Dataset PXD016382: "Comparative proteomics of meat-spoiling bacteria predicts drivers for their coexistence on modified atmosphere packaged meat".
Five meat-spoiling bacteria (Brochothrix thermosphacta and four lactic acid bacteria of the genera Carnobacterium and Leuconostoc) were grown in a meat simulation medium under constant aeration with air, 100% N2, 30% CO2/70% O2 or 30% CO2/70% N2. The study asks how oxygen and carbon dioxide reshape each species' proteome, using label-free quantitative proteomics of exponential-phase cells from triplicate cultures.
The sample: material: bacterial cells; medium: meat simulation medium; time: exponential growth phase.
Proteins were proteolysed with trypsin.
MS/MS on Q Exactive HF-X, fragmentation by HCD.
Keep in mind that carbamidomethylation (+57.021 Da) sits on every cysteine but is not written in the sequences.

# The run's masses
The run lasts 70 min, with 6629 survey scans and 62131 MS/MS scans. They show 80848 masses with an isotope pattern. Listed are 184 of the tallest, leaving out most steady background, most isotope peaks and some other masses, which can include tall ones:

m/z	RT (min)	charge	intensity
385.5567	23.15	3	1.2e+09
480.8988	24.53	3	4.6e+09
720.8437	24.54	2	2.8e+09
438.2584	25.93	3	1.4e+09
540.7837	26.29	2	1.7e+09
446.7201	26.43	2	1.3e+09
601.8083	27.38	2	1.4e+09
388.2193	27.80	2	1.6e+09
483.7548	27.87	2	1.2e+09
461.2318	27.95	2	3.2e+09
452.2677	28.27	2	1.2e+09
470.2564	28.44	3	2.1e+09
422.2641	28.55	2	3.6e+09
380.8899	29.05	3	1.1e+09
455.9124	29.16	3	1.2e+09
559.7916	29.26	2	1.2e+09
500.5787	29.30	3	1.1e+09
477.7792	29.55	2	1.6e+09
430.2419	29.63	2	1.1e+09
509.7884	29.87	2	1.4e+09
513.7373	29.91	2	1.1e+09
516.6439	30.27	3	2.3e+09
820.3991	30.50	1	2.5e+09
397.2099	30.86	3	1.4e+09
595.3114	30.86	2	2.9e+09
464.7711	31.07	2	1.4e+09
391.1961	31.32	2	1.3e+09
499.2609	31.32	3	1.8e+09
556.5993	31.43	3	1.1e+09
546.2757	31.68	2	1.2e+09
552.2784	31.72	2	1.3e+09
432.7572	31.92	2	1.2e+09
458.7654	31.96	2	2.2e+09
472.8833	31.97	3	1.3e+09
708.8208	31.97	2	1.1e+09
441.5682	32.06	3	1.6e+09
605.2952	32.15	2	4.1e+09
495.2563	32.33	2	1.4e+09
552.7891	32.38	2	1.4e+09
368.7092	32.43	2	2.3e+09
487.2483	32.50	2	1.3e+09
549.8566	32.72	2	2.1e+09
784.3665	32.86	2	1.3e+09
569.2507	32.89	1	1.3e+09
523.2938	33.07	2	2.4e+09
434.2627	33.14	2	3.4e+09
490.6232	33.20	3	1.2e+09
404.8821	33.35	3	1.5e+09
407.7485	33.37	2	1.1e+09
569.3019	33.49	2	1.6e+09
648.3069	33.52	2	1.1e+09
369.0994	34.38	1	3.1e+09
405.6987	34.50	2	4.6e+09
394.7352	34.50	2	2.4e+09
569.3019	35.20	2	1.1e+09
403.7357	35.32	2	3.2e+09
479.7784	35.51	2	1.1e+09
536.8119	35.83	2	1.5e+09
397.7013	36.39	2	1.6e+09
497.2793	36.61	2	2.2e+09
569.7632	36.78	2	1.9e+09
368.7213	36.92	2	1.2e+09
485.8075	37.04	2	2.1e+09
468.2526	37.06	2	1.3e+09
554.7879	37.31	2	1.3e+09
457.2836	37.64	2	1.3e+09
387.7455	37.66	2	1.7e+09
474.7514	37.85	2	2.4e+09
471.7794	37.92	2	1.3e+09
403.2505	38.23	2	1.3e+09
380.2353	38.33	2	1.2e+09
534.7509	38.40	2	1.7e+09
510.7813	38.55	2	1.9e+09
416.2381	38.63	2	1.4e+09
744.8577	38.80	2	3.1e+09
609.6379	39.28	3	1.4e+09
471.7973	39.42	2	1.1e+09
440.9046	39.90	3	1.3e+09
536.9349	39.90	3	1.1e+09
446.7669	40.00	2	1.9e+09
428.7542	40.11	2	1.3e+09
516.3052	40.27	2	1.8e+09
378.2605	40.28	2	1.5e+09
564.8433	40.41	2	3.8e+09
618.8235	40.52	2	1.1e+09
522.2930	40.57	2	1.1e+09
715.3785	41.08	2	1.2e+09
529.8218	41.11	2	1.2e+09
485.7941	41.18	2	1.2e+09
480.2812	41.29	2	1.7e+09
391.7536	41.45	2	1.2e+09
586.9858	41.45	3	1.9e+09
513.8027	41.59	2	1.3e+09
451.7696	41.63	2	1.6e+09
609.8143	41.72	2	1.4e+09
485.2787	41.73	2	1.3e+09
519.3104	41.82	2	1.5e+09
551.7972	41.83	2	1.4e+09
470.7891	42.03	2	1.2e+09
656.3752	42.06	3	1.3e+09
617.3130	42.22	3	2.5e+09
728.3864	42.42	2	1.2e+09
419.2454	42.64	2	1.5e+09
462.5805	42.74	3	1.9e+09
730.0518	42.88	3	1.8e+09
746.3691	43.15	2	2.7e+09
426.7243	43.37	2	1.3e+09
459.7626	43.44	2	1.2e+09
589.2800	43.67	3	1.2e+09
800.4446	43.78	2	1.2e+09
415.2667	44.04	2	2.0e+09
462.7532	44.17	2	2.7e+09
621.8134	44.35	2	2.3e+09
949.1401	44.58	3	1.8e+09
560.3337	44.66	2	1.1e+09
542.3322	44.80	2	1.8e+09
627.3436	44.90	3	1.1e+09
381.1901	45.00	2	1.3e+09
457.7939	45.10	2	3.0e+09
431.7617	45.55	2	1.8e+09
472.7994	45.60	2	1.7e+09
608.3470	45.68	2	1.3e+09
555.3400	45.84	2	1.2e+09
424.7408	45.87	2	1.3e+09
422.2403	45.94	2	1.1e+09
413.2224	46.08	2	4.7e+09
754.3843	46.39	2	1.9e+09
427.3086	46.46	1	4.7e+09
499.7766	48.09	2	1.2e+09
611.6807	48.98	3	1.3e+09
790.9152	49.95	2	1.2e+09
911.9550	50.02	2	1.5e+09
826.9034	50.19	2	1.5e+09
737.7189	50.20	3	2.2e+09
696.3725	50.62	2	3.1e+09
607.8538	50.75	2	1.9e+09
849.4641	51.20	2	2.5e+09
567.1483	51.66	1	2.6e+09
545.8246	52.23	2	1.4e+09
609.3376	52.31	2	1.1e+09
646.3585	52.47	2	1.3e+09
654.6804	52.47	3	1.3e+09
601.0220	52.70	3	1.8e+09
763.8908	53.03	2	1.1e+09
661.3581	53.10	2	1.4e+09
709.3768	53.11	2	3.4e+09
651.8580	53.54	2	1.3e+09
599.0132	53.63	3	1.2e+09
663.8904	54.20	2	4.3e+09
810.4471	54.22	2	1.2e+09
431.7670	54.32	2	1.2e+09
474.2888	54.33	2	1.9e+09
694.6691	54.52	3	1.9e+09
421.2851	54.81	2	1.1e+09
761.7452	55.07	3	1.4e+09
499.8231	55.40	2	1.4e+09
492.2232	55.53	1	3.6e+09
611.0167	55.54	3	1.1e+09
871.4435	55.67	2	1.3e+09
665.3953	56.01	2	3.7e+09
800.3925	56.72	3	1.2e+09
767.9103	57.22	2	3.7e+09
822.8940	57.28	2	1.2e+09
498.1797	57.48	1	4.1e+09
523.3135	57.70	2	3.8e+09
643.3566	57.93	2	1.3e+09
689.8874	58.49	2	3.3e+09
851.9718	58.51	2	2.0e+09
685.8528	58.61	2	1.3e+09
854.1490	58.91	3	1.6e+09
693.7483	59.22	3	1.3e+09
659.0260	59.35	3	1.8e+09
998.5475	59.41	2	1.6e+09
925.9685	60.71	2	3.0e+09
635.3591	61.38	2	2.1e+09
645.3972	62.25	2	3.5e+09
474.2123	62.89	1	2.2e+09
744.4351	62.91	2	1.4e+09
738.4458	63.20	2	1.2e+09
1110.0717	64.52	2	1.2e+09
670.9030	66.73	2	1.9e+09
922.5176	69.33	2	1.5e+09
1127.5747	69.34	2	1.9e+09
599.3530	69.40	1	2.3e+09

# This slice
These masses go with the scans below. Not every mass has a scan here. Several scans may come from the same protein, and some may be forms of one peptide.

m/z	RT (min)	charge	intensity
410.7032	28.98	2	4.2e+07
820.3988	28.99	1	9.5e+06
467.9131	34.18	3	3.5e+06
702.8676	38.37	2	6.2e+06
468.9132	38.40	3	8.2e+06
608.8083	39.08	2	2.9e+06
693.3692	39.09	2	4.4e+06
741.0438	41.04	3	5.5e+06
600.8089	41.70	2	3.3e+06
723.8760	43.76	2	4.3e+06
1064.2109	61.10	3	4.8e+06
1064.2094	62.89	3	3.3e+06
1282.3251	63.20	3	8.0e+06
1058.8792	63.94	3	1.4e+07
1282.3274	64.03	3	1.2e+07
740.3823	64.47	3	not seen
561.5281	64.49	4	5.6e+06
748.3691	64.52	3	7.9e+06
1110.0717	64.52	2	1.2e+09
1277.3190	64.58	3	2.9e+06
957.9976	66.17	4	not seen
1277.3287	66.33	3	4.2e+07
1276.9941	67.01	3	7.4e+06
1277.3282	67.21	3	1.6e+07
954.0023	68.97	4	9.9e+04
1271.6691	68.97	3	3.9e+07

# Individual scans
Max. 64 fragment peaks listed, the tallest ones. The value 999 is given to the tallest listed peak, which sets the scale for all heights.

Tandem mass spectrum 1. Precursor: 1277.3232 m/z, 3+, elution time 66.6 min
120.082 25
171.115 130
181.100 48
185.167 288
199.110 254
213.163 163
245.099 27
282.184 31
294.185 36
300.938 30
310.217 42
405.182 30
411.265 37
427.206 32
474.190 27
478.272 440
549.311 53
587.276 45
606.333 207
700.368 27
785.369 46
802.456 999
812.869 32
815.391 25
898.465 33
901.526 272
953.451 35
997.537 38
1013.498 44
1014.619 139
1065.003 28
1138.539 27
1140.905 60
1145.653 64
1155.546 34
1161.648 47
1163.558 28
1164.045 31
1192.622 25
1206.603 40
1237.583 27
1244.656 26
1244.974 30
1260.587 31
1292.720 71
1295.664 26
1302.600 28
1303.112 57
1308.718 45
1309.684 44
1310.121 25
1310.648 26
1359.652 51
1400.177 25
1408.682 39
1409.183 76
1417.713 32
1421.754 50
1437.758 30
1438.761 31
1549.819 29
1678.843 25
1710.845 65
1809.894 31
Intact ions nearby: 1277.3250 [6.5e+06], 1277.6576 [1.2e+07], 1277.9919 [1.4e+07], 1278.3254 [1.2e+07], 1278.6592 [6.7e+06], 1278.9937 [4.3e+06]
Peaks accounted for: 294.185 is y2 +FK, 478.272 is y4 +PS, 549.311 is y5 +A, 606.333 is y6 +G, 802.456 is y8 +PV, 901.526 is y9 +V, 1014.619 is y10 +I, 1161.648 is y11 +M[+15.9949], 1308.718 is y12 +F, 1437.758 is y13 +E, 1206.603 is y34+++, 213.163 is b2 +VL, 310.217 is b3 +P, 411.265 is b4 +T, 997.537 is b9, 1408.682 is b26++, 185.167 is a2, 171.115 is internal-PT-CO, 181.100 is internal-PT-H2O, 199.110 is internal-PT, 282.184 is internal-API, 405.182 is internal-FQE, 427.206 is internal-PTPM, 474.190 is internal-PMMN, 587.276 is internal-PMMNI, 120.082 is Imm-F, 1409.183 is b26++ M+1, 1438.761 is y13 M+1
Peptide call: VLPTPMMNIIN[+0.9840]GGSHSDAPIAFQEFM[+15.9949]IVPVGAPSFK
Confidence: very low
Other contenders: VLPTPM[+15.9949]MNIIN[+0.9840]GGSHSDAPIAFQEFMIVPVGAPSFK (very low); VLPTPMM[+15.9949]NIIN[+0.9840]GGSHSDAPIAFQEFMIVPVGAPSFK (very low); VLPTPM[+15.9949]MN[+0.9840]IINGGSHSDAPIAFQEFMIVPVGAPSFK (very low)

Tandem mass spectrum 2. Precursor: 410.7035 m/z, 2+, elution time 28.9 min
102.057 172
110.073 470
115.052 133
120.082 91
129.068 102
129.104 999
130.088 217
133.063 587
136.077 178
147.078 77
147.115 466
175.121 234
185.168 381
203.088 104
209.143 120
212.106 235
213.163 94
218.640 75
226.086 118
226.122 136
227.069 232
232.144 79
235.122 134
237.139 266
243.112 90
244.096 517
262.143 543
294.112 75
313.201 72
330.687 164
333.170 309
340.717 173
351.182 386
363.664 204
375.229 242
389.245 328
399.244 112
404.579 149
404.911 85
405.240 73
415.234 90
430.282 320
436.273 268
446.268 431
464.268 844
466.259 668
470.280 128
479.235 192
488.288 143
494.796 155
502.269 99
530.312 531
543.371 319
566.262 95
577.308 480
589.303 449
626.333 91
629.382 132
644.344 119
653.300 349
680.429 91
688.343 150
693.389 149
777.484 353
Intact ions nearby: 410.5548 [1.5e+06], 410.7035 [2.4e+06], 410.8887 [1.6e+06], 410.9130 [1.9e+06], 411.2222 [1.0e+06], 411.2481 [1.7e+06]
Peaks accounted for: 147.115 is y1 +K, 262.143 is y2 +D, 375.229 is y3 +I, 446.268 is y4 +A, 577.308 is y5 +M, 244.096 is b2 +DQ, 129.104 is y1-H2O, 130.088 is y1-NH3, 688.343 is y6-NH3, 226.086 is b2-H2O, 227.069 is b2-NH3
Peptide call: DQMAIDK
Confidence: high
Other contenders: none found

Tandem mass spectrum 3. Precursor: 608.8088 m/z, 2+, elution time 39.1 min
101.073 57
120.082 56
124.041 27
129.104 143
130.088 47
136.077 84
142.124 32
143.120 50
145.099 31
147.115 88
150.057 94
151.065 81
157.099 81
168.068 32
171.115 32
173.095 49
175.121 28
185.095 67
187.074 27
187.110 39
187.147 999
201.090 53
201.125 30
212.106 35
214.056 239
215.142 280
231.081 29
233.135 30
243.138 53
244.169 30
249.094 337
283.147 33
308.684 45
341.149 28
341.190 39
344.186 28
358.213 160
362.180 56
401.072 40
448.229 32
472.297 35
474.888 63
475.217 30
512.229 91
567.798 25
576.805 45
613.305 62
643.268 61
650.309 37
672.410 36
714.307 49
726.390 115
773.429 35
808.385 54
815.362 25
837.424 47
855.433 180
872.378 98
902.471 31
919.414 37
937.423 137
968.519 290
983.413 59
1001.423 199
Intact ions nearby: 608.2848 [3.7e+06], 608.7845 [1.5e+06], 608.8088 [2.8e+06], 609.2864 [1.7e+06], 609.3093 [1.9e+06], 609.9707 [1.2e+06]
Peaks accounted for: 147.115 is y1 +K, 358.213 is y3 +PN, 613.305 is y6 +D[-18.0106]GT, 726.390 is y7 +L, 855.433 is y8 +E, 968.519 is y9 +I, 249.094 is b2 +TM[+15.9949], 362.180 is b3 +I, 129.104 is y1-H2O, 130.088 is y1-NH3, 341.190 is y3-NH3, 837.424 is y8-H2O, 185.095 is b2-CH4SO, 231.081 is b2-H2O, 576.805 is precursor-CH4SO++
Peptide call: TM[+15.9949]IELD[-18.0106]GTPNK
Confidence: low
Other contenders: TM[+15.9949]IELDGT[-18.0106]PNK (low)

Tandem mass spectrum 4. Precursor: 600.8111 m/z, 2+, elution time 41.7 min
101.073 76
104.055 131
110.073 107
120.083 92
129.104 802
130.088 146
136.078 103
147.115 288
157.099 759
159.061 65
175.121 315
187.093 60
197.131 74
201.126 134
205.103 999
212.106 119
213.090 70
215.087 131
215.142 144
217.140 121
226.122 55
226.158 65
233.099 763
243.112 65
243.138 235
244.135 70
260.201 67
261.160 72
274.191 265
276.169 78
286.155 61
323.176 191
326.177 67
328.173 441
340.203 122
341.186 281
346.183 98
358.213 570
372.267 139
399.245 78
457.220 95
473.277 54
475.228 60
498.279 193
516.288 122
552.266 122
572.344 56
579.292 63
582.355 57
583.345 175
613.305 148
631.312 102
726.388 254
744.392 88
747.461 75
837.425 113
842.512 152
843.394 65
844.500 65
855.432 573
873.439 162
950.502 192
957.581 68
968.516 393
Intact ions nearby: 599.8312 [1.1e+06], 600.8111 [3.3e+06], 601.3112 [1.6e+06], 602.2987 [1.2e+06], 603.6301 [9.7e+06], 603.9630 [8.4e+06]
Peaks accounted for: 147.115 is y1 +K, 261.160 is y2 +N, 358.213 is y3 +P, 516.288 is y5 +GT, 613.305 is y6 +D[-18.0106], 726.388 is y7 +L, 855.432 is y8 +E, 968.516 is y9 +I, 233.099 is b2 +TM, 346.183 is b3 +I, 475.228 is b4 +E, 129.104 is y1-H2O, 130.088 is y1-NH3, 244.135 is y2-NH3, 340.203 is y3-H2O, 341.186 is y3-NH3, 837.425 is y8-H2O, 950.502 is y9-H2O, 215.087 is b2-H2O, 328.173 is b3-H2O, 457.220 is b4-H2O, 205.103 is a2, 212.106 is internal-PN, 215.142 is internal-IE-CO, 243.138 is internal-IE, 104.055 is Imm-M
Peptide call: TMIELD[-18.0106]GTPNK
Confidence: low
Other contenders: TMIELDGT[-18.0106]PNK (very low)

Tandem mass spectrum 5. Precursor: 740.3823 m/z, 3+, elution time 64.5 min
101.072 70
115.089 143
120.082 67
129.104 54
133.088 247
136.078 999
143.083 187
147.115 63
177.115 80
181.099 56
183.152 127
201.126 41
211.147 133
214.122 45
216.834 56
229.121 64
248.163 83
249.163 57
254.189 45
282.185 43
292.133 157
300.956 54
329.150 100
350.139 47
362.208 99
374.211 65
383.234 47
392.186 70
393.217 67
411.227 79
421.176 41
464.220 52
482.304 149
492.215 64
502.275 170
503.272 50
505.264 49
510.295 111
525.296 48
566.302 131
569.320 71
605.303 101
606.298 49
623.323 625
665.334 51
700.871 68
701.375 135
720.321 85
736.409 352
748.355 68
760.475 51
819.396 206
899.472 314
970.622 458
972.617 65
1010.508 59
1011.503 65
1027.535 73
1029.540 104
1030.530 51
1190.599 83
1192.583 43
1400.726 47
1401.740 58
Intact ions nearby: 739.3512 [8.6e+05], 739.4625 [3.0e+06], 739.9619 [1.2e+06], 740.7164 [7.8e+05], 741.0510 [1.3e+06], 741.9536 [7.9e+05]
Peaks accounted for: 147.115 is y1 +K, 248.163 is y2 +T, 362.208 is y3 +N, 566.302 is y5 +GF, 623.323 is y6 +G, 736.409 is y7 +L, 899.472 is y8 +Y, 1027.535 is y9 +Q, 1190.599 is y10 +Y, 1400.726 is y12 +PL, 700.871 is y12++, 143.083 is b2 +AA, 214.122 is b3 +A, 329.150 is b4 +D, 492.215 is b5 +Y, 605.303 is b6 +L, 720.321 is b7 +D, 819.396 is b8 +V, 1029.540 is b10 +PL, 129.104 is y1-H2O, 606.298 is y6-NH3, 1010.508 is y9-NH3, 505.264 is y9-H2O++, 115.089 is a2, 464.220 is a5, 183.152 is internal-PL-CO, 201.126 is internal-LD-CO, 211.147 is internal-PL, 229.121 is internal-LD, 292.133 is internal-YQ, 350.139 is internal-ADY, 374.211 is internal-PLY, 392.186 is internal-DYL, 421.176 is internal-AADY, 502.275 is internal-PLYQ, 665.334 is internal-PLYQY, 101.072 is Imm-Q, 120.082 is Imm-F, 136.078 is Imm-Y, 1011.503 is y9-NH3 M+1, 1401.740 is y12 M+1
Peptide call: AAADYLDVPLYQYLGGFNTK
Confidence: high
Other contenders: none found

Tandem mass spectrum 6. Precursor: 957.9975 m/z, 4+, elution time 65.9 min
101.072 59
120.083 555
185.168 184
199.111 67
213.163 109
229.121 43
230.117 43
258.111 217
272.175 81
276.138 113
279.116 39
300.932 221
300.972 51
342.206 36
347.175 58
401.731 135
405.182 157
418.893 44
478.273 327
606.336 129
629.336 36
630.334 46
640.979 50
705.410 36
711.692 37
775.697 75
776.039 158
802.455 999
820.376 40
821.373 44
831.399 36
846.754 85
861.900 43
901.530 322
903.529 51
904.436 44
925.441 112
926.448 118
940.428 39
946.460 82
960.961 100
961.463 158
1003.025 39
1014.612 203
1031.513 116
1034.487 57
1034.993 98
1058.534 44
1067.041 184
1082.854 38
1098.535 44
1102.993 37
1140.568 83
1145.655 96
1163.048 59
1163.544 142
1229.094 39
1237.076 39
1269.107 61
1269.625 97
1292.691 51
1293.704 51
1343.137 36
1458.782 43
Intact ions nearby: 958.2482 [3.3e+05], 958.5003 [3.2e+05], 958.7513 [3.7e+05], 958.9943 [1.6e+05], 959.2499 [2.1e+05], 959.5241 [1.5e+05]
Peaks accounted for: 478.273 is y4, 606.336 is y6 +GA, 705.410 is y7 +V, 802.455 is y8 +P, 401.731 is y8++, 901.530 is y9 +V, 1014.612 is y10 +I, 1145.655 is y11 +M, 213.163 is b2 +VL, 926.448 is b18++, 1031.513 is b20++ +PI, 1067.041 is b21++ +A, 1140.568 is b22++ +F, 1269.107 is b24++ +QE, 1058.534 is b21-NH3++, 185.168 is a2, 199.111 is internal-PT, 230.117 is internal-QE-CO, 258.111 is internal-QE, 276.138 is internal-FQ, 347.175 is internal-AFQ, 405.182 is internal-FQE, 101.072 is Imm-Q, 120.083 is Imm-F
Peptide call: VLPTPM[+15.9949]MNIINGGSHSDAPIAFQEFMIVPVGAPSFK
Confidence: low
Other contenders: VLPTPMM[+15.9949]NIINGGSHSDAPIAFQEFMIVPVGAPSFK (low)

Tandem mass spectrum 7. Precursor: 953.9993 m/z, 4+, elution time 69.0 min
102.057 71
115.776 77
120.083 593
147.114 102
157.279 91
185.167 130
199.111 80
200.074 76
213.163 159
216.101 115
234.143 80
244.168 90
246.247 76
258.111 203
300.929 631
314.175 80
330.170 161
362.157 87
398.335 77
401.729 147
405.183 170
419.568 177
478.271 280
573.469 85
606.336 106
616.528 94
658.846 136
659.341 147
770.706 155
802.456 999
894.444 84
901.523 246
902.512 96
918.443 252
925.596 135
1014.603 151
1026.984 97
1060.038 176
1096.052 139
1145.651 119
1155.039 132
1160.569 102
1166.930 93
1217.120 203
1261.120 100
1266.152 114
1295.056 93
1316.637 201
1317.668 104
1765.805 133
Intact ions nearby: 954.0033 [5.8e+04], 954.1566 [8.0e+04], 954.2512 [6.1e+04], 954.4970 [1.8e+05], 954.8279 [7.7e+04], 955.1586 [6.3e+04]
Peaks accounted for: 147.114 is y1 +K, 478.271 is y4 +PSF, 606.336 is y6 +GA, 802.456 is y8 +PV, 401.729 is y8++, 901.523 is y9 +V, 1014.603 is y10 +I, 1145.651 is y11 +M, 213.163 is b2 +VL, 918.443 is b18++, 1261.120 is b24++, 185.167 is a2, 199.111 is internal-PT, 258.111 is internal-QE, 405.183 is internal-FQE, 102.057 is Imm-E, 120.083 is Imm-F
Peptide call: VLPTPMMNIINGGSHSDAPIAFQEFMIVPVGAPSFK
Confidence: fairly high
Other contenders: none found

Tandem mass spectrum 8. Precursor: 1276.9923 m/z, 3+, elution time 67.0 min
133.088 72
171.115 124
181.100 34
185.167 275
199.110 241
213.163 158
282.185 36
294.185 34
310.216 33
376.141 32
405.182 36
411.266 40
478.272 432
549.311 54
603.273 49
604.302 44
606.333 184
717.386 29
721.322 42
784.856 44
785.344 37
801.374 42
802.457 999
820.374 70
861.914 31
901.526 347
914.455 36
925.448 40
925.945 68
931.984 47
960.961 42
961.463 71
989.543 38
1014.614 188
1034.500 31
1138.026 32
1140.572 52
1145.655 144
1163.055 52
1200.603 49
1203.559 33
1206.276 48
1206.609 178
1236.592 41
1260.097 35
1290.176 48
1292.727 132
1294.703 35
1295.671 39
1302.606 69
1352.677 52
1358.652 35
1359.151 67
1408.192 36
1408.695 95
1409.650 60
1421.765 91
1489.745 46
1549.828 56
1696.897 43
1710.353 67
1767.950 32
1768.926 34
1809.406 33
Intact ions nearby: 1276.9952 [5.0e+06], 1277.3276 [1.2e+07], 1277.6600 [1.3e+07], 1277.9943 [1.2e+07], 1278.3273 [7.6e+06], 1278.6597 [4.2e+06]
Peaks accounted for: 294.185 is y2 +FK, 478.272 is y4 +PS, 549.311 is y5 +A, 606.333 is y6 +G, 802.457 is y8 +PV, 901.526 is y9 +V, 1014.614 is y10 +I, 1145.655 is y11 +M, 1292.727 is y12 +F, 1421.765 is y13 +E, 1549.828 is y14 +Q, 1696.897 is y15 +F, 1767.950 is y16 +A, 989.543 is y18++ +PI, 1206.276 is y34+++, 213.163 is b2 +VL, 310.216 is b3 +P, 411.266 is b4 +T, 1140.572 is b22++, 1408.192 is b26++, 185.167 is a2, 171.115 is internal-PT-CO, 181.100 is internal-PT-H2O, 199.110 is internal-PT, 282.185 is internal-API, 376.141 is internal-PM[+15.9949]M, 405.182 is internal-FQE, 603.273 is internal-PM[+15.9949]MNI, 1206.609 is y34+++ M+1, 1408.695 is b26++ M+1
Peptide call: VLPTPM[+15.9949]MNIINGGSHSDAPIAFQEFMIVPVGAPSFK
Confidence: low
Other contenders: VLPTPMM[+15.9949]NIINGGSHSDAPIAFQEFMIVPVGAPSFK (low)

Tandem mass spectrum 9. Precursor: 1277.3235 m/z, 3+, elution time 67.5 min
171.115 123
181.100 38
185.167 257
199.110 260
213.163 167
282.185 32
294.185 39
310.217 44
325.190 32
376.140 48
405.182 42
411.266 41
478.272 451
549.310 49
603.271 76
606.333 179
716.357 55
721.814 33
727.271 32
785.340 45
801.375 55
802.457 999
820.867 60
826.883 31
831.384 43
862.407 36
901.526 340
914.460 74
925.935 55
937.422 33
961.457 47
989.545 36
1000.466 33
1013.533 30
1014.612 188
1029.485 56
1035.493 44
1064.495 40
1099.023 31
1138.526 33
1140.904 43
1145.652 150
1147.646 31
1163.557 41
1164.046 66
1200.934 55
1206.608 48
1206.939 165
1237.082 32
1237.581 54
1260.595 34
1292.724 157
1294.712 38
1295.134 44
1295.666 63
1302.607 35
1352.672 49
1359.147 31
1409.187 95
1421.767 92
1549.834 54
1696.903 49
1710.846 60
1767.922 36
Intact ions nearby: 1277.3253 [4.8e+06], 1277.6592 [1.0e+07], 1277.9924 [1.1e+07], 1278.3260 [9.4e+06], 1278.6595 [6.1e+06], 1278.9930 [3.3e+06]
Peaks accounted for: 294.185 is y2 +FK, 478.272 is y4 +PS, 549.310 is y5 +A, 606.333 is y6 +G, 802.457 is y8 +PV, 901.526 is y9 +V, 1014.612 is y10 +I, 1145.652 is y11 +M, 1292.724 is y12 +F, 1421.767 is y13 +E, 1549.834 is y14 +Q, 1696.903 is y15 +F, 1767.922 is y16 +A, 989.545 is y18++ +PI, 1352.672 is y26++, 1206.608 is y34+++, 213.163 is b2 +VL, 310.217 is b3 +P, 411.266 is b4 +T, 1013.533 is b9, 185.167 is a2, 171.115 is internal-PT-CO, 181.100 is internal-PT-H2O, 199.110 is internal-PT, 282.185 is internal-API, 325.190 is internal-PVGA, 376.140 is internal-PM[+15.9949]M, 405.182 is internal-FQE, 603.271 is internal-PM[+15.9949]MNI, 716.357 is internal-PM[+15.9949]MNII, 1206.939 is y34+++ M+1
Peptide call: VLPTPM[+15.9949]MNIIN[+0.9840]GGSHSDAPIAFQEFMIVPVGAPSFK
Confidence: very low
Other contenders: VLPTPMM[+15.9949]NIIN[+0.9840]GGSHSDAPIAFQEFMIVPVGAPSFK (very low)

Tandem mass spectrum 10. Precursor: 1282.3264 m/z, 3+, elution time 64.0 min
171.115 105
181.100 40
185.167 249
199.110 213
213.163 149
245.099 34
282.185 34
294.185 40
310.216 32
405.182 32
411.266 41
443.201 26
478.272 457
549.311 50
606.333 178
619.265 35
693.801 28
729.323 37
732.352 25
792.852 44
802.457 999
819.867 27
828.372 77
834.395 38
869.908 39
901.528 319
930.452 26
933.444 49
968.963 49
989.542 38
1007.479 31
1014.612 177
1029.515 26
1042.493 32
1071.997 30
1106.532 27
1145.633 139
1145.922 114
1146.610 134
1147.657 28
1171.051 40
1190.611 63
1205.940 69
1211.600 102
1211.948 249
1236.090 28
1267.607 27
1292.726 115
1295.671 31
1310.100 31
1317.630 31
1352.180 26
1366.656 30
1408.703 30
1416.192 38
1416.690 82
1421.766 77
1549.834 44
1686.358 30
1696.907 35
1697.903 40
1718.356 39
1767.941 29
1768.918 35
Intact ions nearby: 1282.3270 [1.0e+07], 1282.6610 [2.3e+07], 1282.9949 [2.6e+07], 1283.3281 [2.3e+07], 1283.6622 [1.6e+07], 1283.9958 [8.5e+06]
Relative to scan 7, this peptide measures about 31.99 Da heavier. The peaks in common include scan 7's b2, y4, y6, y8, y9 and y10.
Peaks accounted for: 294.185 is y2 +FK, 478.272 is y4 +PS, 549.311 is y5 +A, 606.333 is y6 +G, 802.457 is y8 +PV, 901.528 is y9 +V, 1014.612 is y10 +I, 1292.726 is y12 +FM, 1421.766 is y13 +E, 1549.834 is y14 +Q, 1696.907 is y15 +F, 1767.941 is y16 +A, 989.542 is y18++ +PI, 1352.180 is y26++, 1211.600 is y34+++, 213.163 is b2 +VL, 310.216 is b3 +P, 411.266 is b4 +T, 1029.515 is b9, 1416.192 is b26++, 1295.671 is b12-H2O, 185.167 is a2, 171.115 is internal-PT-CO, 181.100 is internal-PT-H2O, 199.110 is internal-PT, 245.099 is internal-PM[+15.9949], 282.185 is internal-API, 405.182 is internal-FQE, 443.201 is internal-PTPM[+15.9949], 619.265 is internal-PM[+15.9949]M[+15.9949]NI, 732.352 is internal-PM[+15.9949]M[+15.9949]NII, 1416.690 is b26++ M+1, 1697.903 is y15 M+1
Peptide call: VLPTPM[+15.9949]M[+15.9949]NIINGGSHSDAPIAFQEFMIVPVGAPSFK
Confidence: high
Other contenders: none found

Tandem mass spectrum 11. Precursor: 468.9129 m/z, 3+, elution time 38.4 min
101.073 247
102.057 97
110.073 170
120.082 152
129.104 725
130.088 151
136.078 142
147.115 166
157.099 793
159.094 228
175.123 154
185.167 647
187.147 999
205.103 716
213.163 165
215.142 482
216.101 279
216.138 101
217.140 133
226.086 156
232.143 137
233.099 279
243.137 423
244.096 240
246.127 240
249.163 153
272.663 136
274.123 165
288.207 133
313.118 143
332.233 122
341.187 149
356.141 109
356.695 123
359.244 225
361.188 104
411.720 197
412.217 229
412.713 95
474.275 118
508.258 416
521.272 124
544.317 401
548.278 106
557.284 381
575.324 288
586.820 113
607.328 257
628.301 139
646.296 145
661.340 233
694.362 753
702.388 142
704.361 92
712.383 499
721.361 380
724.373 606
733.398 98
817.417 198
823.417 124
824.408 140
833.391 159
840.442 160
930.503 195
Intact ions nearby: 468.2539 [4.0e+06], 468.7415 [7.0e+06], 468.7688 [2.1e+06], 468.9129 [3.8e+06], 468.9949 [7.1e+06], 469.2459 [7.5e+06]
Peaks accounted for: 147.115 is y1 +K, 332.233 is y3 +KG, 544.317 is y5 +PN[+0.9840], 272.663 is y5++, 702.388 is y7 +GT, 817.417 is y8 +D, 930.503 is y9 +L, 586.820 is y11++ +IE, 233.099 is b2 +TM, 129.104 is y1-H2O, 130.088 is y1-NH3, 521.272 is y10-H2O++, 205.103 is a2, 102.057 is Imm-E
Peptide call: TMIELDGTPN[+0.9840]KGK
Confidence: high
Other contenders: none found

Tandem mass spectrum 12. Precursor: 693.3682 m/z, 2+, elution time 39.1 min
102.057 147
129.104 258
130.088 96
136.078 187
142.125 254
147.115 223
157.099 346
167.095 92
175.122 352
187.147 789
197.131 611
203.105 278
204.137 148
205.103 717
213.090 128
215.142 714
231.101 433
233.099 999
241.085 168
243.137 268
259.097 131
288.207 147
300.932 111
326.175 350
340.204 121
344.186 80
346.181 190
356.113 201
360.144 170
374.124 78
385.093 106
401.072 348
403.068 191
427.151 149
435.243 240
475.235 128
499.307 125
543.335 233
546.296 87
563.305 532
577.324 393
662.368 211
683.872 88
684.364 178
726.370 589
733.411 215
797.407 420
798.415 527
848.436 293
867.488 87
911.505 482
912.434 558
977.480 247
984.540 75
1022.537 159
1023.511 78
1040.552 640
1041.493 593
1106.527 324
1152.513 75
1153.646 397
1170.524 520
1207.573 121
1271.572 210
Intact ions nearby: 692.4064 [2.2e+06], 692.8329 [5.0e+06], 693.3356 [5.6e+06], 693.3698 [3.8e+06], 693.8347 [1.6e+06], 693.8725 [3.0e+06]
Peaks accounted for: 147.115 is y1 +K, 204.137 is y2 +G, 543.335 is y5 +PNK, 798.415 is y8 +D[-18.0106]GT, 911.505 is y9 +L, 1040.552 is y10 +E, 1153.646 is y11 +I, 577.324 is y11++, 233.099 is b2 +TM, 346.181 is b3 +I, 129.104 is y1-H2O, 130.088 is y1-NH3, 1022.537 is y10-H2O, 205.103 is a2, 684.364 is precursor-H2O++, 340.204 is internal-PNK, 102.057 is Imm-E
Peptide call: TMIELD[-18.0106]GTPNKGK
Confidence: low
Other contenders: TMIELDGT[-18.0106]PNKGK (low)

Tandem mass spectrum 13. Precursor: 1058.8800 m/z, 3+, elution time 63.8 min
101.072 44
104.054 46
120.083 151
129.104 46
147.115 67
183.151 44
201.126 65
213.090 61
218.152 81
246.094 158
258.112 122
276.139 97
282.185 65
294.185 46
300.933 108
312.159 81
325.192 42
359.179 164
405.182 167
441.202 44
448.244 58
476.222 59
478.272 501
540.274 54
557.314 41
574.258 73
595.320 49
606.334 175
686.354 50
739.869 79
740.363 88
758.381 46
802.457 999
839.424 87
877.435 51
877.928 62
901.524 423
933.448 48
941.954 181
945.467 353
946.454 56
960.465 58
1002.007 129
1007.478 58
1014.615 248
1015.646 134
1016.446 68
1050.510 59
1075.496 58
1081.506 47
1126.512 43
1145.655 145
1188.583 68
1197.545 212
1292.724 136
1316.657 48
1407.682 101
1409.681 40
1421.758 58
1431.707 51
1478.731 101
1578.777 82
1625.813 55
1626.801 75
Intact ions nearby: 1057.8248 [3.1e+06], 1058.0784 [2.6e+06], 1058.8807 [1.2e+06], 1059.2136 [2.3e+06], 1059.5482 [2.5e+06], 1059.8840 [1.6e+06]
Relative to scan 7, the neutral mass is about 638.35 Da lighter. The peaks in common include that scan's y1, y4, y6, y8, y9, y10 and y11. Moved by the same mass, divided by the ion's charge: that scan's b24++ to 941.954 (b18++ here).
Peaks accounted for: 147.115 is y1 +K, 294.185 is y2 +F, 478.272 is y4 +PS, 606.334 is y6 +GA, 802.457 is y8 +PV, 901.524 is y9 +V, 1014.615 is y10 +I, 1145.655 is y11 +M, 1292.724 is y12 +F, 1421.758 is y13 +E, 246.094 is b2 +MN, 359.179 is b3 +I, 1126.512 is b11, 1197.545 is b12 +A, 1407.682 is b14 +PI, 1478.731 is b15 +A, 739.869 is b15++, 1625.813 is b16 +F, 877.435 is b17++ +Q, 941.954 is b18++ +E, 129.104 is y1-H2O, 933.448 is b18-NH3++, 258.112 is internal-QE, 276.139 is internal-FQ, 282.185 is internal-API, 325.192 is internal-PVGA, 405.182 is internal-FQE, 476.222 is internal-AFQE, 557.314 is internal-PIAFQ, 101.072 is Imm-Q, 104.054 is Imm-M, 120.083 is Imm-F
Peptide call: MNIINGGSHSDAPIAFQEFMIVPVGAPSFK
Confidence: high
Other contenders: none found

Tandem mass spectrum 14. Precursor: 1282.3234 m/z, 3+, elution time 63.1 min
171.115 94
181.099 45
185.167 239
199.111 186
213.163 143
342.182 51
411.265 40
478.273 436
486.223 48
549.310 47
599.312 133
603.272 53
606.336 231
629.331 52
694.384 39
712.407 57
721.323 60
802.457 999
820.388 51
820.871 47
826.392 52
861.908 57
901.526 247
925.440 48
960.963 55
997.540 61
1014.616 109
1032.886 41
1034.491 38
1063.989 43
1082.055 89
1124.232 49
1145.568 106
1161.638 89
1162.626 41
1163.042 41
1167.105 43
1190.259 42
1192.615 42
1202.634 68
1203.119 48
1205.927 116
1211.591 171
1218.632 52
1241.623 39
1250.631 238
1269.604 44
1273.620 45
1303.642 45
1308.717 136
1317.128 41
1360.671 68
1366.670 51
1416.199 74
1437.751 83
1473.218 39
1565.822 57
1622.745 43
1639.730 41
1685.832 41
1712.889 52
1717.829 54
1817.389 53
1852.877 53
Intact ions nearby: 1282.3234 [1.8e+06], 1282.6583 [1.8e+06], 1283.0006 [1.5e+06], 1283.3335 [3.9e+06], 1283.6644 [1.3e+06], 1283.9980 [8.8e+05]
Peaks accounted for: 478.273 is y4, 549.310 is y5 +A, 606.336 is y6 +G, 802.457 is y8 +PV, 901.526 is y9 +V, 1014.616 is y10 +I, 1161.638 is y11 +M[+15.9949], 1308.717 is y12 +F, 1437.751 is y13 +E, 1565.822 is y14 +Q, 1712.889 is y15 +F, 997.540 is y18++ +PIA, 1202.634 is y22++, 213.163 is b2 +VL, 411.265 is b4 +PT, 1416.199 is b26++, 1082.055 is y20-NH3++, 185.167 is a2, 171.115 is internal-PT-CO, 181.099 is internal-PT-H2O, 199.111 is internal-PT, 342.182 is internal-INGG, 603.272 is internal-PM[+15.9949]MNI
Peptide call: VLPTPM[+15.9949]MNIINGGSHSDAPIAFQEFM[+15.9949]IVPVGAPSFK
Confidence: low
Other contenders: VLPTPMM[+15.9949]NIINGGSHSDAPIAFQEFM[+15.9949]IVPVGAPSFK (low)

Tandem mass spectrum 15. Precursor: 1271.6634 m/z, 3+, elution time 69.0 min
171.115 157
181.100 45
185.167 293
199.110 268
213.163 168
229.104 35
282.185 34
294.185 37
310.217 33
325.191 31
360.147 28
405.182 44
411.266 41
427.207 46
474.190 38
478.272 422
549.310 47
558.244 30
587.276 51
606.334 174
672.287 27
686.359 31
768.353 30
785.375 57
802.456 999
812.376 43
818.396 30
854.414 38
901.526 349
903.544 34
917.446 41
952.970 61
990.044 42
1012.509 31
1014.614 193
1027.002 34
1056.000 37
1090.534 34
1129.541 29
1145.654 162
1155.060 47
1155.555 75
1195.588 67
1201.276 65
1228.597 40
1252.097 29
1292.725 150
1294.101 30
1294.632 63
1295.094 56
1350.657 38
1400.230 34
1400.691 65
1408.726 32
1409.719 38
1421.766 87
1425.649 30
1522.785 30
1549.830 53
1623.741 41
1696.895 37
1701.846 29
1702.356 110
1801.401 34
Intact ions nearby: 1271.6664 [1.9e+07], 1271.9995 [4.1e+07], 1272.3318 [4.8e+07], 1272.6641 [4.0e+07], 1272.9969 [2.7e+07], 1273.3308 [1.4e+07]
The same neutral mass as scan 7, in a different charge state and at about the same time. Shared peaks include scan 7's b2, y4, y6, y8, y9, y10 and y11.
Peaks accounted for: 294.185 is y2 +FK, 478.272 is y4 +PS, 549.310 is y5 +A, 606.334 is y6 +G, 802.456 is y8 +PV, 901.526 is y9 +V, 1014.614 is y10 +I, 1145.654 is y11 +M, 1292.725 is y12 +F, 1421.766 is y13 +E, 1549.830 is y14 +Q, 1696.895 is y15 +F, 1408.726 is y27++, 1701.846 is y32++, 213.163 is b2 +VL, 310.217 is b3 +P, 411.266 is b4 +T, 185.167 is a2, 171.115 is internal-PT-CO, 181.100 is internal-PT-H2O, 199.110 is internal-PT, 229.104 is internal-PM, 282.185 is internal-API, 325.191 is internal-PVGA, 360.147 is internal-PMM, 405.182 is internal-FQE, 427.207 is internal-PTPM, 474.190 is internal-PMMN, 587.276 is internal-PMMNI, 686.359 is internal-PIAFQE, 1702.356 is y32++ M+1
Peptide call: VLPTPMMNIINGGSHSDAPIAFQEFMIVPVGAPSFK
Confidence: fairly high
Other contenders: none found

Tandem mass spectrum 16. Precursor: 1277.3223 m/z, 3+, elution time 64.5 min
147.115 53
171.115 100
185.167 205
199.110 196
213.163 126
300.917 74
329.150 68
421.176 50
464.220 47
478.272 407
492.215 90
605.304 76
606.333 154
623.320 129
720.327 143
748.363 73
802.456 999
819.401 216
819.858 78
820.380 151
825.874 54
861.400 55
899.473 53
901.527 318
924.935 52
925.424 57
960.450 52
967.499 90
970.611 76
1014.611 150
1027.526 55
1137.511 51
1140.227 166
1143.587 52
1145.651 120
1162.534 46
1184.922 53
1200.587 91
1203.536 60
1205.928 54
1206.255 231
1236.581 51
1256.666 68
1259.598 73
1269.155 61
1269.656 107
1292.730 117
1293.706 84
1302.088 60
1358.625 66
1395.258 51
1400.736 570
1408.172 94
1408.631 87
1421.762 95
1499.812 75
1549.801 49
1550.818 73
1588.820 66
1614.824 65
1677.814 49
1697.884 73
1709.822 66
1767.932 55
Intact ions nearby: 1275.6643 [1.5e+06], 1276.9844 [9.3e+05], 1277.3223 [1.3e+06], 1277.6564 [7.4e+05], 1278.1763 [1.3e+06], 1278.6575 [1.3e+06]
Peaks accounted for: 147.115 is y1 +K, 478.272 is y4 +PSF, 606.333 is y6 +GA, 802.456 is y8 +PV, 901.527 is y9 +V, 1014.611 is y10 +I, 1145.651 is y11 +M, 1292.730 is y12 +F, 1421.762 is y13 +E, 1767.932 is y16 +AFQ, 213.163 is b2 +VL, 185.167 is a2
Peptide call: VLPTPM[+15.9949]MNIIN[+0.9840]GGSHSDAPIAFQEFMIVPVGAPSFK
Confidence: low
Other contenders: VLPTPMM[+15.9949]NIINGGSHSDAPIAFQ[+0.9840]EFMIVPVGAPSFK (very low); VLPTPM[+15.9949]MNIINGGSHSDAPIAFQ[+0.9840]EFMIVPVGAPSFK (very low); VLPTPM[+15.9949]MN[+0.9840]IINGGSHSDAPIAFQEFMIVPVGAPSFK (very low)

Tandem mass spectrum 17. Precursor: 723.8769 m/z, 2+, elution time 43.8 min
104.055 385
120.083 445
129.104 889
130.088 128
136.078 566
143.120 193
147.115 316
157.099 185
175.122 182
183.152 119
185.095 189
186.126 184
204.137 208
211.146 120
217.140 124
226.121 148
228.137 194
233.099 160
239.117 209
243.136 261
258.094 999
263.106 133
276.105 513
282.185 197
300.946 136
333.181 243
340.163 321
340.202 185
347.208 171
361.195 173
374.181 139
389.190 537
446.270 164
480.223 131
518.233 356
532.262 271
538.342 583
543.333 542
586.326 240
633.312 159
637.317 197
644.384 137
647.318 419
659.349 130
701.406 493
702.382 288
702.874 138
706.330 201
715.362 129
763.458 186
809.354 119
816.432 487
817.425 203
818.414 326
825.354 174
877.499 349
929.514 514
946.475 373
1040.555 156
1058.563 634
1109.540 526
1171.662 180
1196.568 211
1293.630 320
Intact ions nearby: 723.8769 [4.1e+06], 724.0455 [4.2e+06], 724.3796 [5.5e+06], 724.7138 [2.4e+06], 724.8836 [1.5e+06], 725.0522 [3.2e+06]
Peaks accounted for: 147.115 is y1 +K, 204.137 is y2 +G, 543.333 is y5 +PNK, 644.384 is y6 +T, 701.406 is y7 +G, 816.432 is y8 +D, 929.514 is y9 +L, 1058.563 is y10 +E, 586.326 is y11++ +I, 276.105 is b2 +[+43.0058]-TM, 389.190 is b3 +I, 518.233 is b4 +E, 129.104 is y1-H2O, 130.088 is y1-NH3, 186.126 is y2-H2O, 1040.555 is y10-H2O, 258.094 is b2-H2O, 361.195 is a3, 715.362 is precursor-NH3++, 340.202 is internal-PNK, 374.181 is internal-MIE, 104.055 is Imm-M
Peptide call: [+43.0058]-TMIELDGTPNKGK
Confidence: fairly high
Other contenders: none found

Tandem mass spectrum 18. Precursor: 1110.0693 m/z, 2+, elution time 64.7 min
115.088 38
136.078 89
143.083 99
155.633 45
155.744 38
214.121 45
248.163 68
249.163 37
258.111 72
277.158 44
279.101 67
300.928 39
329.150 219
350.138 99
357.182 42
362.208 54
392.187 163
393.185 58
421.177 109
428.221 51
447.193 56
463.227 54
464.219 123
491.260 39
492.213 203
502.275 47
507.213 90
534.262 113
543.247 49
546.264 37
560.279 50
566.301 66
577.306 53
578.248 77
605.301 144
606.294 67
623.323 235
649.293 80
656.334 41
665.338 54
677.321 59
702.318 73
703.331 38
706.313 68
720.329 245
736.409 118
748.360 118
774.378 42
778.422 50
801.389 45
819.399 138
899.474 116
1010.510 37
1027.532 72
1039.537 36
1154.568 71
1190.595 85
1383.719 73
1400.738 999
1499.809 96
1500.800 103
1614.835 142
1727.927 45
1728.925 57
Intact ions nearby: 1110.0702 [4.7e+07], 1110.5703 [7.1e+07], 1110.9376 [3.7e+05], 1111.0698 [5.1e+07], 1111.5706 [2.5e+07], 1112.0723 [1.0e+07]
Same neutral mass as scan 5, at another charge and at about the same time. The peaks in common include that scan's y3, y5, y6, y7, y8, y9, y10 and y12.
Peaks accounted for: 248.163 is y2 +TK, 362.208 is y3 +N, 566.301 is y5 +GF, 623.323 is y6 +G, 736.409 is y7 +L, 899.474 is y8 +Y, 1027.532 is y9 +Q, 1190.595 is y10 +Y, 1400.738 is y12 +PL, 1499.809 is y13 +V, 1614.835 is y14 +D, 1727.927 is y15 +L, 143.083 is b2 +AA, 214.121 is b3 +A, 329.150 is b4 +D, 492.213 is b5 +Y, 605.301 is b6 +L, 720.329 is b7 +D, 819.399 is b8 +V, 606.294 is y6-NH3, 1010.510 is y9-NH3, 1383.719 is y12-NH3, 702.318 is b7-H2O, 801.389 is b8-H2O, 115.088 is a2, 464.219 is a5, 577.306 is a6, 249.163 is internal-YL-CO, 258.111 is internal-AAD, 277.158 is internal-YL, 279.101 is internal-DY, 350.138 is internal-ADY, 392.187 is internal-DYL, 421.177 is internal-AADY, 463.227 is internal-ADYL, 491.260 is internal-YLDV, 502.275 is internal-PLYQ, 507.213 is internal-DYLD, 665.338 is internal-PLYQY, 778.422 is internal-PLYQYL, 136.078 is Imm-Y, 1500.800 is y13 M+1, 1728.925 is y15 M+1
Peptide call: AAADYLDVPLYQYLGGFNTK
Confidence: high
Other contenders: none found

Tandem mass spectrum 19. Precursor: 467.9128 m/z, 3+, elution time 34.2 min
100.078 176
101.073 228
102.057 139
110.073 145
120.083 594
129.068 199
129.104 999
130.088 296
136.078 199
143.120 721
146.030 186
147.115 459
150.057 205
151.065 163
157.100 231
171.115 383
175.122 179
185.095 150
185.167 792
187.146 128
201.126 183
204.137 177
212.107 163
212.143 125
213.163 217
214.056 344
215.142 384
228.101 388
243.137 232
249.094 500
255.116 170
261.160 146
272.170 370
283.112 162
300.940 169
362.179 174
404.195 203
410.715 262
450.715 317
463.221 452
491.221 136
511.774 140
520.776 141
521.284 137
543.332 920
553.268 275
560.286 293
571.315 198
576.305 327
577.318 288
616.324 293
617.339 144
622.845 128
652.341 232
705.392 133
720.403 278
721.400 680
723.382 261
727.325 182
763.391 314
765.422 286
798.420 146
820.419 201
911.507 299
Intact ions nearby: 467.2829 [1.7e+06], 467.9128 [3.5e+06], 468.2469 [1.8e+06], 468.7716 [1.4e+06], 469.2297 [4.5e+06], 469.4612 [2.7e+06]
Peaks accounted for: 147.115 is y1 +K, 204.137 is y2 +G, 543.332 is y5 +PNK, 272.170 is y5++, 798.420 is y8 +D[-18.0106]GT, 911.507 is y9 +L, 520.776 is y10++ +E, 577.318 is y11++ +I, 249.094 is b2 +TM[+15.9949], 362.179 is b3 +I, 491.221 is b4 +E, 129.104 is y1-H2O, 130.088 is y1-NH3, 511.774 is y10-H2O++, 185.095 is b2-CH4SO, 102.057 is Imm-E
Peptide call: TM[+15.9949]IELD[-18.0106]GTPNKGK
Confidence: low
Other contenders: TM[+15.9949]IELDGT[-18.0106]PNKGK (low)

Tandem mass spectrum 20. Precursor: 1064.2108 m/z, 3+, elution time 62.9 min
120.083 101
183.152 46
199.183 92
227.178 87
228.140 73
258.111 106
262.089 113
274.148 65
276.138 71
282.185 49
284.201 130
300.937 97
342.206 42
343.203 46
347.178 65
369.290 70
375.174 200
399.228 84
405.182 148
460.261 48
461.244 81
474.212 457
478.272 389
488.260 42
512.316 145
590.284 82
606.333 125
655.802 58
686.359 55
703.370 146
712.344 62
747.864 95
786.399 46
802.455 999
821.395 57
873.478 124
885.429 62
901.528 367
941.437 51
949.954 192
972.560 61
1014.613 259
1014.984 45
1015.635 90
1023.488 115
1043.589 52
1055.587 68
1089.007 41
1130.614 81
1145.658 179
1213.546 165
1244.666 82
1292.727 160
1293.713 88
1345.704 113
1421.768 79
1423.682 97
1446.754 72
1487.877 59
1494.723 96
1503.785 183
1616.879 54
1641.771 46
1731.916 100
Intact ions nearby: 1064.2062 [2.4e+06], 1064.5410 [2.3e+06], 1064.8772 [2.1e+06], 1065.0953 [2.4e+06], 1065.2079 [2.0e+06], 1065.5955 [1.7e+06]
Relative to scan 13, this peptide measures about 15.99 Da heavier. Recurring here: that scan's y4, y6, y8, y9, y10, y11, y12 and y13. Moved by the same mass: scan 13's b2 to 262.089, b3 to 375.174, b12 to 1213.546, b14 to 1423.682, b15 to 1494.723.
Peaks accounted for: 478.272 is y4, 606.333 is y6 +GA, 802.455 is y8 +PV, 901.528 is y9 +V, 1014.613 is y10 +I, 1145.658 is y11 +M, 1292.727 is y12 +F, 1421.768 is y13 +E, 262.089 is b2 +M[+15.9949]N, 375.174 is b3 +I, 488.260 is b4 +I, 1213.546 is b12, 655.802 is b13++ +P, 1423.682 is b14 +I, 712.344 is b14++, 1494.723 is b15 +A, 747.864 is b15++, 821.395 is b16++ +F, 885.429 is b17++ +Q, 949.954 is b18++ +E, 1023.488 is b19++ +F, 1089.007 is b20++ +M, 460.261 is y4-H2O, 461.244 is y4-NH3, 941.437 is b18-NH3++, 347.178 is a3, 199.183 is internal-II-CO, 227.178 is internal-II, 258.111 is internal-QE, 276.138 is internal-FQ, 282.185 is internal-API, 405.182 is internal-FQE, 686.359 is internal-PIAFQE, 120.083 is Imm-F
Peptide call: M[+15.9949]NIINGGSHSDAPIAFQEFMIVPVGAPSFK
Confidence: high
Other contenders: none found

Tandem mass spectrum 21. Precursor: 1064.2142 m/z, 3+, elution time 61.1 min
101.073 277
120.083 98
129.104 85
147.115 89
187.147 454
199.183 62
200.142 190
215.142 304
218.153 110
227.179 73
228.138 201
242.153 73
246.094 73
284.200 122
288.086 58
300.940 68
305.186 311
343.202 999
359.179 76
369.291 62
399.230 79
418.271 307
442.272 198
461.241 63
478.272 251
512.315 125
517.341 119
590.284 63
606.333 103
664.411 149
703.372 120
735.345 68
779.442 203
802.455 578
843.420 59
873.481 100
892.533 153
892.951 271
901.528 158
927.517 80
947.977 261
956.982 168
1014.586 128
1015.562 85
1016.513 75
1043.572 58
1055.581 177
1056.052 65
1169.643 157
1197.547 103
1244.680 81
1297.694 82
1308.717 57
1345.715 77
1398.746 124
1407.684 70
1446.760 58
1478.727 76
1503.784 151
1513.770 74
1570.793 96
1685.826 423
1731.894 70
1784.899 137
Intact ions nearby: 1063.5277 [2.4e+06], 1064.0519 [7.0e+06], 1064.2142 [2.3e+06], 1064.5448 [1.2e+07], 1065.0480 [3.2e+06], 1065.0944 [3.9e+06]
Same precursor as scan 20, but 2 min earlier. A modification may sit on another residue here, which would move the fragments between the two sites. Recurring here: scan 20's y4, y6, y8 and y9.
Peaks accounted for: 147.115 is y1 +K, 478.272 is y4 +PSF, 606.333 is y6 +GA, 802.455 is y8 +PV, 901.528 is y9 +V, 1308.717 is y12 +FM[+15.9949]I, 246.094 is b2 +MN, 359.179 is b3 +I, 1197.547 is b12, 1407.684 is b14 +PI, 1478.727 is b15 +A, 129.104 is y1-H2O, 461.241 is y4-NH3, 101.073 is Imm-Q, 120.083 is Imm-F
Peptide call: MNIINGGSHSDAPIAFQEFM[+15.9949]IVPVGAPSFK
Confidence: fairly high
Other contenders: none found

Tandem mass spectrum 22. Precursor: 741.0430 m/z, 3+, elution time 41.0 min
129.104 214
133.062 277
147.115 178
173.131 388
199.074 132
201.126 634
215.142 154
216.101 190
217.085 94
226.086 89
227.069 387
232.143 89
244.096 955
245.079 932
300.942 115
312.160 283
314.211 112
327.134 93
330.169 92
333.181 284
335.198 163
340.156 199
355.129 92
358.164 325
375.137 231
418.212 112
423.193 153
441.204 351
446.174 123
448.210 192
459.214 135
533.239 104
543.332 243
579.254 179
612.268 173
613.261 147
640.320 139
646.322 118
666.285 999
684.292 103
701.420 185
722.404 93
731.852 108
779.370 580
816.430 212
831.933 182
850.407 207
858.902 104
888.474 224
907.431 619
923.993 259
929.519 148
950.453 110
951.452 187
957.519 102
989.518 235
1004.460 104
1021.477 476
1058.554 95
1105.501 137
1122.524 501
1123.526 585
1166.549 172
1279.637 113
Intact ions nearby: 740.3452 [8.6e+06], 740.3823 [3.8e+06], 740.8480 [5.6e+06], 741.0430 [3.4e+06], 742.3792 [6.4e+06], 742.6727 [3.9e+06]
Compared with scan 17, this peptide measures about 774.37 Da heavier. Recurring here: that scan's y1, y5, y8, y9 and y10.
Peaks accounted for: 147.115 is y1 +K, 543.332 is y5, 816.430 is y8 +DGT, 929.519 is y9 +L, 1058.554 is y10 +E, 831.933 is y15++, 888.474 is y16++ +I, 923.993 is y17++ +A, 989.518 is y18++ +M, 244.096 is b2 +DQ, 375.137 is b3 +M, 446.174 is b4 +A, 129.104 is y1-H2O, 957.519 is y18-CH4SO++, 226.086 is b2-H2O, 227.069 is b2-NH3, 216.101 is a2, 340.156 is internal-ELD-H2O, 358.164 is internal-ELD
Peptide call: DQMAIDKTM[+15.9949]IELDGTPNKGK
Confidence: fairly high
Other contenders: none found

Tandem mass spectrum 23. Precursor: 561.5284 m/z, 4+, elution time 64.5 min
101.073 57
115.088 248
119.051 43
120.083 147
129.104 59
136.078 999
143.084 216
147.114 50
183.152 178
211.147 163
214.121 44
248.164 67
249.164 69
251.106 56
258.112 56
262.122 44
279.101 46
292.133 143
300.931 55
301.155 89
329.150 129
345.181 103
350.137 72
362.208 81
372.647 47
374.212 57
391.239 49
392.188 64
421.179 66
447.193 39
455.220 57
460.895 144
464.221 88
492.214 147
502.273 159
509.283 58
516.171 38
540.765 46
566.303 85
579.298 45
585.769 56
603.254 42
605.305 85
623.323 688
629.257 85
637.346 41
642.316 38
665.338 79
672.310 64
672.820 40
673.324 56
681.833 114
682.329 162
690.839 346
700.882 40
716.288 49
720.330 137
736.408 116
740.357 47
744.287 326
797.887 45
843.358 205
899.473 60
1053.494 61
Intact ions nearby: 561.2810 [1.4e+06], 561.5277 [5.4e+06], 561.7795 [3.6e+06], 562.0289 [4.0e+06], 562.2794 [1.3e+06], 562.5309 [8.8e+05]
Against scan 5, the neutral mass is about 23.96 Da heavier. The peaks in common include that scan's b6, y1, y2, y3, y5, y6, y7 and y8. Shifted by that mass: scan 5's b7 to 744.287, b8 to 843.358, b10 to 1053.494.
Peaks accounted for: 147.114 is y1 +K, 248.164 is y2 +T, 362.208 is y3 +N, 509.283 is y4 +F, 566.303 is y5 +G, 623.323 is y6 +G, 736.408 is y7 +L, 899.473 is y8 +Y, 143.084 is b2 +AA, 214.121 is b3 +A, 329.150 is b4 +D, 492.214 is b5 +Y, 605.305 is b6 +L, 744.287 is b7 +D[+23.9581], 843.358 is b8 +V, 1053.494 is b10 +PL, 129.104 is y1-H2O, 345.181 is y3-NH3, 115.088 is a2, 301.155 is a4, 464.221 is a5, 716.288 is a7, 183.152 is internal-PL-CO, 211.147 is internal-PL, 251.106 is internal-DY-CO, 258.112 is internal-AAD, 262.122 is internal-FN, 279.101 is internal-DY, 292.133 is internal-YQ, 350.137 is internal-ADY, 374.212 is internal-PLY, 392.188 is internal-DYL, 421.179 is internal-AADY, 502.273 is internal-PLYQ, 665.338 is internal-PLYQY, 101.073 is Imm-Q, 120.083 is Imm-F, 136.078 is Imm-Y
Peptide call: AAADYLDVPLYQYLGGFNTK + an aluminium ion in place of three protons (+23.958 Da) (site open)
Confidence: fairly high
Other contenders: none found

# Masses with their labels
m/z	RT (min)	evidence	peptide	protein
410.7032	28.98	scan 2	DQMAIDK	eno
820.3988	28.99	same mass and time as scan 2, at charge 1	DQMAIDK	eno
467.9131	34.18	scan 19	TM[+15.9949]IELD[-18.0106]GTPNKGK (site uncertain)	eno
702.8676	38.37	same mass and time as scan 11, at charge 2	TMIELDGTPN[+0.9840]KGK	eno
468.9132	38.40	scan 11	TMIELDGTPN[+0.9840]KGK	eno
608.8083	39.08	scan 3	TM[+15.9949]IELD[-18.0106]GTPNK (site uncertain)	eno
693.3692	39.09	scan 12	TMIELD[-18.0106]GTPNKGK (site uncertain)	eno
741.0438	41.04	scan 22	DQMAIDKTM[+15.9949]IELDGTPNKGK	eno
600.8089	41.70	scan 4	TMIELD[-18.0106]GTPNK (site uncertain)	eno
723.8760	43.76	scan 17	[+43.0058]-TMIELDGTPNKGK	eno
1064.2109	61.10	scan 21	MNIINGGSHSDAPIAFQEFM[+15.9949]IVPVGAPSFK	eno
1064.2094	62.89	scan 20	M[+15.9949]NIINGGSHSDAPIAFQEFMIVPVGAPSFK	eno
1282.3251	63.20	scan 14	VLPTPM[+15.9949]MNIINGGSHSDAPIAFQEFM[+15.9949]IVPVGAPSFK (site uncertain)	eno
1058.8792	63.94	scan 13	MNIINGGSHSDAPIAFQEFMIVPVGAPSFK	eno
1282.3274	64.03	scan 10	VLPTPM[+15.9949]M[+15.9949]NIINGGSHSDAPIAFQEFMIVPVGAPSFK	eno
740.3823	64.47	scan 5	AAADYLDVPLYQYLGGFNTK	eno
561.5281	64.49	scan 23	AAADYLDVPLYQYLGGFNTK and an aluminium ion in place of three protons (+23.958 Da), position not fixed by the fragments	eno
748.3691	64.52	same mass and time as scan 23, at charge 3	AAADYLDVPLYQYLGGFNTK and an aluminium ion in place of three protons (+23.958 Da), position not fixed by the fragments	eno
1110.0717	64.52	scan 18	AAADYLDVPLYQYLGGFNTK	eno
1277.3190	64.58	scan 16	VLPTPM[+15.9949]MNIIN[+0.9840]GGSHSDAPIAFQEFMIVPVGAPSFK (site uncertain)	eno
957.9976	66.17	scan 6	VLPTPM[+15.9949]MNIINGGSHSDAPIAFQEFMIVPVGAPSFK (site uncertain)	eno
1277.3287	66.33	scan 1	VLPTPMMNIIN[+0.9840]GGSHSDAPIAFQEFM[+15.9949]IVPVGAPSFK (only a guess)	eno, if the peptide is right
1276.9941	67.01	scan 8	VLPTPM[+15.9949]MNIINGGSHSDAPIAFQEFMIVPVGAPSFK (site uncertain)	eno
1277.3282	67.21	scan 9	VLPTPM[+15.9949]MNIIN[+0.9840]GGSHSDAPIAFQEFMIVPVGAPSFK (only a guess)	eno, if the peptide is right
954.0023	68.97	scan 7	VLPTPMMNIINGGSHSDAPIAFQEFMIVPVGAPSFK	eno
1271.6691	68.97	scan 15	VLPTPMMNIINGGSHSDAPIAFQEFMIVPVGAPSFK	eno

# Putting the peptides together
- Scans 2, 3, 4, 5, 6, 7, 8, 10, 11, 12, 13, 14, 15, 16, 17, 18, 19, 20, 21, 22 and 23: 7 peptides of Enolase (eno, A0AAW9JYH5). These scans cover residues 86-105 and 121-176 of its 434 residues. Scans 1 and 9 may belong here too.